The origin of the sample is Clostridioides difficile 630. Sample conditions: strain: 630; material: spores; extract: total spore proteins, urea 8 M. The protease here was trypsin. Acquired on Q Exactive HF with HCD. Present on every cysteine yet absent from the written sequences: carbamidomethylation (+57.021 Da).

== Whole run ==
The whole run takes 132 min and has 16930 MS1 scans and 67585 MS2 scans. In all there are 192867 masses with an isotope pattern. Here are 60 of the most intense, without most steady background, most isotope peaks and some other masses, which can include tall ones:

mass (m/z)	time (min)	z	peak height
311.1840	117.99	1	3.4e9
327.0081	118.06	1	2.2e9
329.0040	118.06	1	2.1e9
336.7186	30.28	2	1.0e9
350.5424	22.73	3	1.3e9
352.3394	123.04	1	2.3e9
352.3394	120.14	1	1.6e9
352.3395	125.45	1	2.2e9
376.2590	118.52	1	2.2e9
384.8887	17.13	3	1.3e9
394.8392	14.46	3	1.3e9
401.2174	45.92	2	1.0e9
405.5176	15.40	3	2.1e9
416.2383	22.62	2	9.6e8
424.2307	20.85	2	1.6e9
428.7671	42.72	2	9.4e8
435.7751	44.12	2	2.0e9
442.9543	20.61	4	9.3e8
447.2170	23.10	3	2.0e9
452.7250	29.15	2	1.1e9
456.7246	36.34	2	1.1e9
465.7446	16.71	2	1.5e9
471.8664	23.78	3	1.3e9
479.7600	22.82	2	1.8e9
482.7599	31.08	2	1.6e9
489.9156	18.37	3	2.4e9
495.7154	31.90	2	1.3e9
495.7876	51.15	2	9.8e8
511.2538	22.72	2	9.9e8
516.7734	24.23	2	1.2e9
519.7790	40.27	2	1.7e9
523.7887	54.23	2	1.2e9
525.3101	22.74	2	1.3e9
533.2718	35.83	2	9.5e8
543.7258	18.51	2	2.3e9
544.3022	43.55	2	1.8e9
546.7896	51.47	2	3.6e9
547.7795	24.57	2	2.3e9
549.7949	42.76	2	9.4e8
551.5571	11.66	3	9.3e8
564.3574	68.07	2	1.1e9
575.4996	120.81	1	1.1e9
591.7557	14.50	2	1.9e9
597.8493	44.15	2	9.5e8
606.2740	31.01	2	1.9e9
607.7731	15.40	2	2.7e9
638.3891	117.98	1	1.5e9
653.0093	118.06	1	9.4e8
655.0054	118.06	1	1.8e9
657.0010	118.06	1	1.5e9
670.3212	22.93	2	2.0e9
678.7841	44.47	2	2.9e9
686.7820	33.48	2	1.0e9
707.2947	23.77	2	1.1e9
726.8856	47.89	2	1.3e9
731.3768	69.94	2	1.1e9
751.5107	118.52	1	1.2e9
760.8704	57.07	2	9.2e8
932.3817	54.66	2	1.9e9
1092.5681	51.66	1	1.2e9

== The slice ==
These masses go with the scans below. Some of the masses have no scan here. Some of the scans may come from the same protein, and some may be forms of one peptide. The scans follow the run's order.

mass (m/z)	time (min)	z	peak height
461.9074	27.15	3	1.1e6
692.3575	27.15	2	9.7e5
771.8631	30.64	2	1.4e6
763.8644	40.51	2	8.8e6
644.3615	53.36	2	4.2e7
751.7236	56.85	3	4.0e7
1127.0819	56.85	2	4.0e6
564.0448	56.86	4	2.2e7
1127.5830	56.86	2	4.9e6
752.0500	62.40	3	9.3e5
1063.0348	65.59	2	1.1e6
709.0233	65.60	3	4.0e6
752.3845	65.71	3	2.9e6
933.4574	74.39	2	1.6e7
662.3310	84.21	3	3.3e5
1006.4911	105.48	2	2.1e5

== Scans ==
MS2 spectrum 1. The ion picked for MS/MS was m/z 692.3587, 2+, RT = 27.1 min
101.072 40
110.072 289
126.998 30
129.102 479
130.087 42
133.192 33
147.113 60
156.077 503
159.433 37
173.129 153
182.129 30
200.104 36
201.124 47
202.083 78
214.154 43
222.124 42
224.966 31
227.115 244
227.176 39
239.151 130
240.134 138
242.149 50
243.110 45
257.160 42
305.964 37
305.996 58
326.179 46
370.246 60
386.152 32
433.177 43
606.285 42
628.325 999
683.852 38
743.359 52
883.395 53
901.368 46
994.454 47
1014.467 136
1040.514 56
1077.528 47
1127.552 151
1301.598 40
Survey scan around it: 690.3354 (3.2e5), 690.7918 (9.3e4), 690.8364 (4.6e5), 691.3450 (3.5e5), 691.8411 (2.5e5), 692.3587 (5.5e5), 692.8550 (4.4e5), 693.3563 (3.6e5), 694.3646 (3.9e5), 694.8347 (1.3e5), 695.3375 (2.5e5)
Assignment: KQIIENACTVAH (confidence 99%)
Protein: Phosphate butyryltransferase (ptb, Q18CK4)
Matched peaks:
156.08	y1
227.12	y2
326.18	y3
901.37	y8
1014.47	y9
1127.55	y10
257.16	b2
370.25	b3
239.15	b2-18
240.13	b2-17
1040.51	b9-18
683.85	prec-17^2
173.13	int TV-28
201.12	int TV
214.15	int QI-28
227.18	int II
242.15	int QI
101.07	imm Q
110.07	imm H

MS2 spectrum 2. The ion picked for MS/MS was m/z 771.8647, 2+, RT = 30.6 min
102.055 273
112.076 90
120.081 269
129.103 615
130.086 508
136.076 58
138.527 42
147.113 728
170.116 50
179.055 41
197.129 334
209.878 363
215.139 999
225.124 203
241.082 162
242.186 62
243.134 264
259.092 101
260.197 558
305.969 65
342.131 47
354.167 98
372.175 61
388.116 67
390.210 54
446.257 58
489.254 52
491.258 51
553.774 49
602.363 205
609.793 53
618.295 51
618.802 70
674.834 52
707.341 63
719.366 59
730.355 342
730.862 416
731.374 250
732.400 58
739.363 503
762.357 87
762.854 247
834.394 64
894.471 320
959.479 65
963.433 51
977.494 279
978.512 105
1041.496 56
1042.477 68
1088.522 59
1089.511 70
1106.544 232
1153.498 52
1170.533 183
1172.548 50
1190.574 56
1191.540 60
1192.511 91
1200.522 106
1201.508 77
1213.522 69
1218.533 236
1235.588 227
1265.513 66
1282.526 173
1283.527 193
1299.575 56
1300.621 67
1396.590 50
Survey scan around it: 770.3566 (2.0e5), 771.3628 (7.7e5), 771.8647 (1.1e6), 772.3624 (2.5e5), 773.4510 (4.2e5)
Assignment: ELEEM[Oxidation]YERGEIK via the M+1 peak (confidence 99%)
Protein: Phosphate butyryltransferase (ptb, Q18CK4)
Matched peaks:
147.11	y1
260.20	y2
446.26	y4
602.36	y5
894.47	y7
1041.50	y8
1170.53	y9
1299.58	y10
243.13	b2
372.18	b3
1153.50	b9
1282.53	b10
129.10	y1-18
130.09	y1-17
242.19	y2-18
1106.54	y9-64
1235.59	y10-64
225.12	b2-18
354.17	b3-18
1218.53	b10-64
1265.51	b10-17
102.06	a1
215.14	a2
739.36	prec-64^2
762.36	prec-18^2
762.85	prec-17^2
241.08	int EE-18
259.09	int EE
136.08	imm Y
1283.53	b10+i

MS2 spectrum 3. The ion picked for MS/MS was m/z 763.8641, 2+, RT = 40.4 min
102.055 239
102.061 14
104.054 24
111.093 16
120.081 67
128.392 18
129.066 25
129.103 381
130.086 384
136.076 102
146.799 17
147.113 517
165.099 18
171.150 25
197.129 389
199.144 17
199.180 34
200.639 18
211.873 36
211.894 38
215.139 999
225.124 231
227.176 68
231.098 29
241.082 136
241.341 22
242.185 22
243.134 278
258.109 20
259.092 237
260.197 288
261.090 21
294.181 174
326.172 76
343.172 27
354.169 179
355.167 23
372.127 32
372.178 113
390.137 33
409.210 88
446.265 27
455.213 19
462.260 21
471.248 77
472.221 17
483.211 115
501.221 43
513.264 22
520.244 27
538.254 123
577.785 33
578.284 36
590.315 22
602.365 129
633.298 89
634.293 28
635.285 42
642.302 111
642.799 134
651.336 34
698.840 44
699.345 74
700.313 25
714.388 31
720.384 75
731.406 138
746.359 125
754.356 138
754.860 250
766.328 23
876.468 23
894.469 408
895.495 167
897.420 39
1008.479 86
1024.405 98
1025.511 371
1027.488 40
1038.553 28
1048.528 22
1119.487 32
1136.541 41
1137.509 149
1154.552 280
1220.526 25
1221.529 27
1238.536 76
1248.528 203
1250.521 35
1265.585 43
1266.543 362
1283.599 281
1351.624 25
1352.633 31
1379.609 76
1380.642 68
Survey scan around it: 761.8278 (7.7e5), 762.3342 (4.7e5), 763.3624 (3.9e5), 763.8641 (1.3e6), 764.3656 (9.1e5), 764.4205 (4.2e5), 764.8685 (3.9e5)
Assignment: ELEEMYERGEIK via the M+1 peak (confidence 99%)
Protein: Phosphate butyryltransferase (ptb, Q18CK4)
Matched peaks:
147.11	y1
260.20	y2
446.27	y4
602.37	y5
731.41	y6
894.47	y7
1025.51	y8
513.26	y8^2
1154.55	y9
577.79	y9^2
1283.60	y10
642.30	y10^2
698.84	y11^2
243.13	b2
372.18	b3
501.22	b4
1266.54	b10
1379.61	b11
129.10	y1-18
130.09	y1-17
242.19	y2-18
714.39	y6-17
876.47	y7-18
1008.48	y8-17
1136.54	y9-18
1265.59	y10-18
633.30	y10-18^2
225.12	b2-18
354.17	b3-18
483.21	b4-18
1119.49	b9-18
1248.53	b10-18
102.06	a1
215.14	a2
1238.54	a10
1351.62	a11
754.36	prec-18^2
754.86	prec-17^2
231.10	int EE-28
241.08	int EE-18
259.09	int EE
261.09	int EM
343.17	int ERG
390.14	int EEM
104.05	imm M
136.08	imm Y
578.28	y9^2+i
642.80	y10^2+i
699.35	y11^2+i
1352.63	a11+i

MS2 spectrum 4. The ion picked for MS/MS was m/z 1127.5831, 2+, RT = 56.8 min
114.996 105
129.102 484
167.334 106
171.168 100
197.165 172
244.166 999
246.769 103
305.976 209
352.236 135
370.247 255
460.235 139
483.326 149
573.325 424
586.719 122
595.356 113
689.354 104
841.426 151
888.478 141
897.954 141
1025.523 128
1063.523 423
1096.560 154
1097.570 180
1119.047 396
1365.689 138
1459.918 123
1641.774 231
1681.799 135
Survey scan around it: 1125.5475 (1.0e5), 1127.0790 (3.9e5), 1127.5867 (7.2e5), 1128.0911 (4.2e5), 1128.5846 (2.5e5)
Assignment: KQIIENACTVAHSLDISEPK via the M+1 peak (confidence 85%) or something unlisted (confidence 15%)
Protein: Phosphate butyryltransferase (ptb, Q18CK4)
Matched peaks:
244.17	y2
460.24	y4
573.33	y5
888.48	y8
1025.52	y9
1096.56	y10
1641.77	y15
370.25	b3
483.33	b4
1365.69	b12
129.10	y1-18
352.24	b3-18
595.36	b5-17
1097.57	y10+i

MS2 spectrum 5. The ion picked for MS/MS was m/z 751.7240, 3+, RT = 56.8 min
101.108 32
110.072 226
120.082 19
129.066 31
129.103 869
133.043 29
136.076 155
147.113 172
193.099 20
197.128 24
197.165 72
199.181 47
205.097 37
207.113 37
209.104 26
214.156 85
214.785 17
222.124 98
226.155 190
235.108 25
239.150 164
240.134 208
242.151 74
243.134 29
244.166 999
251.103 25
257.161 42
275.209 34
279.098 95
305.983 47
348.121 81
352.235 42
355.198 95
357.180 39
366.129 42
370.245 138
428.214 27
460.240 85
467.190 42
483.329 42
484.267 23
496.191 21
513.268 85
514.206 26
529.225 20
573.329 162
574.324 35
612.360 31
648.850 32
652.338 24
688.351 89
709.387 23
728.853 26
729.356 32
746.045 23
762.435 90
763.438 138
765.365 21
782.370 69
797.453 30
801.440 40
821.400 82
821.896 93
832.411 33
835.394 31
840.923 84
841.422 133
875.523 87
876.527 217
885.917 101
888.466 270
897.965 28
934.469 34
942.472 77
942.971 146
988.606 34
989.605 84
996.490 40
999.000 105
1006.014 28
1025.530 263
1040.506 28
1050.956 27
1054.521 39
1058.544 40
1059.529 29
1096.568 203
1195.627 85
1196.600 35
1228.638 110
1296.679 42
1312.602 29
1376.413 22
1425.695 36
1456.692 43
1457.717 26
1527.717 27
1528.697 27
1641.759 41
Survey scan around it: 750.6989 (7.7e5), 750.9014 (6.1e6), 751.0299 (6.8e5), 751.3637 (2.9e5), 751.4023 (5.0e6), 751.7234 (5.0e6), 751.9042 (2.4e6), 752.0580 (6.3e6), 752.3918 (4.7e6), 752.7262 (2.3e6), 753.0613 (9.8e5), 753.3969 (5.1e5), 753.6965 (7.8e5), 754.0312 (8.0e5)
Relative to scan 1, the neutral mass is about 869.45 Da heavier. Recurring here: scan 1's b2 and b3. Moved by the same mass: scan 1's y1 to 1025.53 (y9 here), y2 to 1096.57 (y10 here), y3 to 1195.63 (y11 here).
Assignment: KQIIENACTVAHSLDISEPK (confidence 99%)
Protein: Phosphate butyryltransferase (ptb, Q18CK4)
Matched peaks:
147.11	y1
244.17	y2
460.24	y4
573.33	y5
688.35	y6
801.44	y7
888.47	y8
1025.53	y9
513.27	y9^2
1096.57	y10
1195.63	y11
1296.68	y12
648.85	y12^2
1456.69	y13
728.85	y13^2
821.40	y15^2
885.92	y16^2
942.47	y17^2
999.00	y18^2
257.16	b2
370.25	b3
483.33	b4
612.36	b5
797.45	b7
1058.54	b9
1228.64	b11
840.92	b15^2
129.10	y1-18
226.16	y2-18
355.20	y3-18
1054.52	y19-17^2
239.15	b2-18
240.13	b2-17
352.24	b3-18
709.39	b6-17
1040.51	b9-18
832.41	b15-17^2
996.49	b18-18^2
101.11	a1
746.05	prec-17^3
209.10	int AH
214.16	int QI-28
242.15	int QI
243.13	int IE
428.21	int IENA
110.07	imm H
133.04	imm C(cam)
729.36	y13^2+i
821.90	y15^2+i
841.42	b15^2+i
942.97	y17^2+i
Probably mixed in: YDSFIITTDAVKK (2+), giving y2 275.21, b2 279.10, b3 366.13, y7 762.44, y8 875.52, y9 988.61

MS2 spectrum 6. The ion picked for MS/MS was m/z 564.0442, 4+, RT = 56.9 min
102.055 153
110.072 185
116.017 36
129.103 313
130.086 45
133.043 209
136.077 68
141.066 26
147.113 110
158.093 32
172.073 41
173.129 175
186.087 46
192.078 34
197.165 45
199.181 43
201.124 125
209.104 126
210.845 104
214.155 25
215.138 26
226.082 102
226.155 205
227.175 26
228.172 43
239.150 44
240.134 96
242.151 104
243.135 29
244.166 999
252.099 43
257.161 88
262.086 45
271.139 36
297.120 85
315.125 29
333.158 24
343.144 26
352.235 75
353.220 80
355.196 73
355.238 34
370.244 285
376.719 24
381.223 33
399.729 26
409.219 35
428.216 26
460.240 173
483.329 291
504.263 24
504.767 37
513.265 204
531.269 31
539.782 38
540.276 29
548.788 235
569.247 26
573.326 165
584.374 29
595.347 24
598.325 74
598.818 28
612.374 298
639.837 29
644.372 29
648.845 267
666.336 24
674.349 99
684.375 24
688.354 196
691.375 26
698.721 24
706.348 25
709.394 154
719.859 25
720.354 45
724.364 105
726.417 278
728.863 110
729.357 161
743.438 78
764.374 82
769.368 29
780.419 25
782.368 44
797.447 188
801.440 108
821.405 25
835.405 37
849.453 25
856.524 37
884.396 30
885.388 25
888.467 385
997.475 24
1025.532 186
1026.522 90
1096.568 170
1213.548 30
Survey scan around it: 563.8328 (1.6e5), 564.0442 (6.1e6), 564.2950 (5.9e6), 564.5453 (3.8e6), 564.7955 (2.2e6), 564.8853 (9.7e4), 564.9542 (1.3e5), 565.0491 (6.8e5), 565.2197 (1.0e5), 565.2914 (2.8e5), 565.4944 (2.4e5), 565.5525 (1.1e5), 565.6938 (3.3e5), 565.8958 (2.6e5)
Same neutral mass as scan 5, in a different charge state and at about the same time. The peaks in common include scan 5's y7, y8, y9, y9^2, y10, y12^2, y13^2 and y15^2.
Assignment: KQIIENACTVAHSLDISEPK (confidence 99%)
Protein: Phosphate butyryltransferase (ptb, Q18CK4)
Matched peaks:
147.11	y1
244.17	y2
460.24	y4
573.33	y5
688.35	y6
801.44	y7
888.47	y8
1025.53	y9
513.27	y9^2
1096.57	y10
548.79	y10^2
598.33	y11^2
648.85	y12^2
728.86	y13^2
764.37	y14^2
821.41	y15^2
666.34	y18^3
257.16	b2
370.24	b3
483.33	b4
612.37	b5
726.42	b6
797.45	b7
129.10	y1-18
130.09	y1-17
226.16	y2-18
355.20	y3-18
504.26	y9-18^2
539.78	y10-18^2
540.28	y10-17^2
639.84	y12-18^2
719.86	y13-18^2
720.35	y13-17^2
239.15	b2-18
240.13	b2-17
352.24	b3-18
353.22	b3-17
595.35	b5-17
709.39	b6-17
780.42	b7-17
674.35	b12-18^2
584.37	a5
158.09	int NA-28
173.13	int TV-28
186.09	int NA
199.18	int II-28
201.12	int TV
209.10	int AH
214.16	int QI-28
215.14	int IE-28
227.18	int II
242.15	int QI
243.14	int IE
262.09	int CT
409.22	int TVAH
428.22	int IENA
102.06	imm E
110.07	imm H
133.04	imm C(cam)

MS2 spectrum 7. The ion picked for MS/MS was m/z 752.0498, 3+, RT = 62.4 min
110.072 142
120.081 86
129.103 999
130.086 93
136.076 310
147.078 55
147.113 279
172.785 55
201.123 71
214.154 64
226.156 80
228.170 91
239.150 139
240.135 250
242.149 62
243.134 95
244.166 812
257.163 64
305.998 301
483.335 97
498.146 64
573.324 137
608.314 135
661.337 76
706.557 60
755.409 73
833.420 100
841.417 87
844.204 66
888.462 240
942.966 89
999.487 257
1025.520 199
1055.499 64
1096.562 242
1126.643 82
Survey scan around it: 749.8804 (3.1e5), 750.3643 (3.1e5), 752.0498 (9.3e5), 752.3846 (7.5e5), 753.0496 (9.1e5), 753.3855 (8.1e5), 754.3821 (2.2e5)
Compared with scan 5, this peptide measures about 0.98 Da heavier. Recurring here: scan 5's b2, b4, y1, y2, y5, y8, y9 and y10. Shifted by that mass, divided by the ion's charge: scan 5's b15^2 to 841.42, y17^2 to 942.97, y18^2 to 999.49.
Assignment: KQIIEN[Deamidated]ACTVAHSLDISEPK (confidence 80%) or something unlisted (confidence 20%)
Protein: Phosphate butyryltransferase (ptb, Q18CK4), if the peptide is right
Matched peaks:
147.11	y1
244.17	y2
573.32	y5
888.46	y8
1025.52	y9
1096.56	y10
942.97	y17^2
999.49	y18^2
257.16	b2
483.34	b4
841.42	b15^2
129.10	y1-18
130.09	y1-17
226.16	y2-18
239.15	b2-18
240.14	b2-17
120.08	b2-18^2
201.12	int TV
214.15	int QI-28
242.15	int QI
243.13	int IE
110.07	imm H

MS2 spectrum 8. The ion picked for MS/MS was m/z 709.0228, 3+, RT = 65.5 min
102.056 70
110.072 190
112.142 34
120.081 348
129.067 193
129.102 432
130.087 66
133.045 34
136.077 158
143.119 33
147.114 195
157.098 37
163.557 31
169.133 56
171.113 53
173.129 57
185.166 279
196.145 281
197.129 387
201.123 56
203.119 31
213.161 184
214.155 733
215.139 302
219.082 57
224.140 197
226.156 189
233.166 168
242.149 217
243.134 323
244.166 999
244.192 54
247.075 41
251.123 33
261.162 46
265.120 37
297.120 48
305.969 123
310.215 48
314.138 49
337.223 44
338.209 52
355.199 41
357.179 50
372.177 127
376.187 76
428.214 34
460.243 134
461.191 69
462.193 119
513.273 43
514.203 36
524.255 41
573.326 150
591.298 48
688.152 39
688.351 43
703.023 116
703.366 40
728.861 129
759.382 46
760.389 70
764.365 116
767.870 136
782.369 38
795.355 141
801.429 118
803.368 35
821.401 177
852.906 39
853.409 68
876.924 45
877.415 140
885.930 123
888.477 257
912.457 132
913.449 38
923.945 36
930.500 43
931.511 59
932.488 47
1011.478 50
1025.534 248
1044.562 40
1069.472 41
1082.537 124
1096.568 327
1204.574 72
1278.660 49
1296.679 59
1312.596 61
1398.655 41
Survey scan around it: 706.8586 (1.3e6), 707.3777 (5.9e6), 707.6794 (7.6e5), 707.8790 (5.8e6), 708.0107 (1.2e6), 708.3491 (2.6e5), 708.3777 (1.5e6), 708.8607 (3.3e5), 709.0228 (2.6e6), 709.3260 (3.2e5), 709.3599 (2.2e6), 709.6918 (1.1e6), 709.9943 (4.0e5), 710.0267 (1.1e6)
Relative to scan 6, the neutral mass is about 128.10 Da lighter. Recurring here: that scan's y7, y8, y9, y9^2, y10, y13^2, y14^2 and y15^2. Shifted by that mass: that scan's b3 to 242.15 (b2 here).
Assignment: QIIENACTVAHSLDISEPK (confidence 99%)
Protein: Phosphate butyryltransferase (ptb, Q18CK4)
Matched peaks:
147.11	y1
244.17	y2
460.24	y4
573.33	y5
688.35	y6
801.43	y7
888.48	y8
1025.53	y9
513.27	y9^2
1096.57	y10
1296.68	y12
728.86	y13^2
764.37	y14^2
821.40	y15^2
885.93	y16^2
242.15	b2
876.92	b16^2
129.10	y1-18
130.09	y1-17
226.16	y2-18
355.20	y3-18
1278.66	y12-18
877.42	y16-17^2
224.14	b2-18
337.22	b3-18
338.21	b3-17
1011.48	b9-18
1082.54	b10-18
767.87	b14-18^2
214.16	a2
703.02	prec-18^3
143.12	int VA-28
171.11	int VA
173.13	int TV-28
201.12	int TV
215.14	int IE-28
243.13	int IE
314.14	int SEP
357.18	int IEN
428.21	int IENA
102.06	imm E
110.07	imm H
133.05	imm C(cam)

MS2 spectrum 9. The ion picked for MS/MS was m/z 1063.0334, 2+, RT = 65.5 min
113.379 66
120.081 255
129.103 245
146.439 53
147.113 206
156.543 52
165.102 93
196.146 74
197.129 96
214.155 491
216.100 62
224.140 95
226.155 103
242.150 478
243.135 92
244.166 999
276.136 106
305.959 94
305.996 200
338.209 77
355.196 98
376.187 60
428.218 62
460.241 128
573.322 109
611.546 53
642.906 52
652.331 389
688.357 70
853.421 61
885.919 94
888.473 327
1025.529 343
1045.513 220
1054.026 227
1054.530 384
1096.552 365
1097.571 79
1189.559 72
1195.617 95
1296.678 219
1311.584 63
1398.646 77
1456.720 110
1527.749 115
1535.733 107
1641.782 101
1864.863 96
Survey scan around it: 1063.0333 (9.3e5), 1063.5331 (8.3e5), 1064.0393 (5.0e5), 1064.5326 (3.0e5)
Same neutral mass as scan 8, at another charge and at about the same time. Shared peaks include scan 8's y4, y5, y6, y8, y9, y10, y12 and y16^2.
Assignment: QIIENACTVAHSLDISEPK (confidence 99%)
Protein: Phosphate butyryltransferase (ptb, Q18CK4)
Matched peaks:
147.11	y1
244.17	y2
460.24	y4
573.32	y5
688.36	y6
888.47	y8
1025.53	y9
1096.55	y10
1195.62	y11
1296.68	y12
1456.72	y13
1527.75	y14
1641.78	y15
885.92	y16^2
242.15	b2
129.10	y1-18
226.16	y2-18
355.20	y3-18
224.14	b2-18
338.21	b3-17
652.33	b6-17
1535.73	b14-17
1864.86	b17-17
214.16	a2
1054.03	prec-18^2
1054.53	prec-17^2
243.14	int IE

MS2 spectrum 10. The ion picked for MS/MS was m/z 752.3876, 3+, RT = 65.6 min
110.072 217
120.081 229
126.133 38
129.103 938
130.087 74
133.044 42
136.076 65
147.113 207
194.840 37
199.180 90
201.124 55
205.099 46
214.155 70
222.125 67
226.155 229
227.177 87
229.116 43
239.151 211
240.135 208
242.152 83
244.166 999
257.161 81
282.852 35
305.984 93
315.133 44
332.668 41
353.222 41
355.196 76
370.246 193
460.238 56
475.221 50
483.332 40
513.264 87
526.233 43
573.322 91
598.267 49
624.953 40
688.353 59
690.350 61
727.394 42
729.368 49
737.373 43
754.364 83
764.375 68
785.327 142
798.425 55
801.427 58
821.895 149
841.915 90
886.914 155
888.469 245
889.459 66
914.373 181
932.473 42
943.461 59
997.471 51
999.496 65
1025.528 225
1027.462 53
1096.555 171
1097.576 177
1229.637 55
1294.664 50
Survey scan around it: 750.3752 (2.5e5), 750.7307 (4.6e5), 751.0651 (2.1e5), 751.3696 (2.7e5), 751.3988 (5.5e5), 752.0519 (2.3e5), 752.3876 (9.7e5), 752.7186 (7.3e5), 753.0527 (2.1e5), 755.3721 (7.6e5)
Assignment: KQIIEN[Deamidated]ACTVAHSLDISEPK via the M+1 peak (confidence 90%)
Protein: Phosphate butyryltransferase (ptb, Q18CK4)
Matched peaks:
147.11	y1
244.17	y2
460.24	y4
573.32	y5
688.35	y6
801.43	y7
888.47	y8
1025.53	y9
513.26	y9^2
1096.56	y10
764.38	y14^2
821.90	y15^2
999.50	y18^2
257.16	b2
370.25	b3
483.33	b4
727.39	b6
798.43	b7
1229.64	b11
129.10	y1-18
130.09	y1-17
226.16	y2-18
355.20	y3-18
239.15	b2-18
240.14	b2-17
120.08	b2-18^2
353.22	b3-17
889.46	b16-17^2
932.47	b17-18^2
997.47	b18-17^2
199.18	int II-28
201.12	int TV
214.16	int QI-28
227.18	int II
242.15	int QI
110.07	imm H
133.04	imm C(cam)

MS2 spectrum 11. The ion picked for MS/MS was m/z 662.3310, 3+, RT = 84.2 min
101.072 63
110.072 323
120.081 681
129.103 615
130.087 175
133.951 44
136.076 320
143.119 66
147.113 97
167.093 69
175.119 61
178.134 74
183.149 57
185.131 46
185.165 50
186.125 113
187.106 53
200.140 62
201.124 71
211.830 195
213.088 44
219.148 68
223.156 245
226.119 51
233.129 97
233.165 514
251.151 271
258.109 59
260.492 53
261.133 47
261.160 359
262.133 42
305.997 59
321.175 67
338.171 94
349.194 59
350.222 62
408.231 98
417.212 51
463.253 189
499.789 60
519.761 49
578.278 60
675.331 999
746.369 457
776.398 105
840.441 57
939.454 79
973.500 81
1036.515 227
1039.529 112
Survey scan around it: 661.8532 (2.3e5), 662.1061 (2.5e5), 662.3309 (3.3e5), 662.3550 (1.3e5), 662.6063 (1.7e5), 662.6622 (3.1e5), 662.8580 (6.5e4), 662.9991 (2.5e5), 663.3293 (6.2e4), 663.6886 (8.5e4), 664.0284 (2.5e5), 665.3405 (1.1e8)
Assignment: LFFVTDAAM[Oxidation]NLAPDTNTK (confidence 90%)
Protein: Phosphate butyryltransferase (ptb, Q18CK4)
Matched peaks:
147.11	y1
463.25	y4
578.28	y5
675.33	y6
338.17	y6^2
746.37	y7
973.50	y9
261.16	b2
408.23	b3
129.10	y1-18
130.09	y1-17
776.40	b7-18
233.17	a2
185.13	int LA
201.12	int VT
213.09	int PD
258.11	int DAA
120.08	imm F

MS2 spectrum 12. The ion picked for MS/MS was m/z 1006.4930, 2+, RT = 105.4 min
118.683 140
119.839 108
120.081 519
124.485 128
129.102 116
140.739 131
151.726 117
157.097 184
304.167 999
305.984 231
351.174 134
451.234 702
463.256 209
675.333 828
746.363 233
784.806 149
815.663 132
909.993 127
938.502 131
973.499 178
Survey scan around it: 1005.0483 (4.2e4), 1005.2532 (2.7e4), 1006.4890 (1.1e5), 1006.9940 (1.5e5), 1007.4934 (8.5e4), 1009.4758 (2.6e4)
Assignment: [Carbamyl]-LFFVTDAAMNLAPDTNTK (confidence 40%) or something unlisted (confidence 60%)
Protein: Phosphate butyryltransferase (ptb, Q18CK4), if the peptide is right
Matched peaks:
463.26	y4
675.33	y6
746.36	y7
973.50	y9
157.10	b1
304.17	b2
451.23	b3
129.10	a1
120.08	imm F

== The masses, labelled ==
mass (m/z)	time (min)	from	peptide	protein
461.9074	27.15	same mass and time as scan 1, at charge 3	KQIIENACTVAH	ptb
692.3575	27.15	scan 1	KQIIENACTVAH	ptb
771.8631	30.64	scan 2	ELEEM[Oxidation]YERGEIK via the M+1 peak	ptb
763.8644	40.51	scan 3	ELEEMYERGEIK via the M+1 peak	ptb
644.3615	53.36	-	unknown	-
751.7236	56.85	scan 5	KQIIENACTVAHSLDISEPK	ptb
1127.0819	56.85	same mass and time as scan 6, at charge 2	KQIIENACTVAHSLDISEPK	ptb
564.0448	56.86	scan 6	KQIIENACTVAHSLDISEPK	ptb
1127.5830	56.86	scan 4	KQIIENACTVAHSLDISEPK via the M+1 peak	ptb
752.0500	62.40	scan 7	KQIIEN[Deamidated]ACTVAHSLDISEPK (uncertain)	ptb, if the peptide is right
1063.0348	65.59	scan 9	QIIENACTVAHSLDISEPK	ptb
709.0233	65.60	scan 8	QIIENACTVAHSLDISEPK	ptb
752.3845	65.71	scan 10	KQIIEN[Deamidated]ACTVAHSLDISEPK via the M+1 peak	ptb
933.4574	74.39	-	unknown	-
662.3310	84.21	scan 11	LFFVTDAAM[Oxidation]NLAPDTNTK	ptb
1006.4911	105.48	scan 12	[Carbamyl]-LFFVTDAAMNLAPDTNTK (only a guess)	ptb, if the peptide is right

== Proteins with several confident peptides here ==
- Scans 1, 2, 3, 4, 5, 6, 8, 9, 10 and 11: 5 peptides of Phosphate butyryltransferase (ptb, Q18CK4). These scans cover residues 135-172 and 194-205 of its 300 residues. Scans 7 and 12 may belong here too.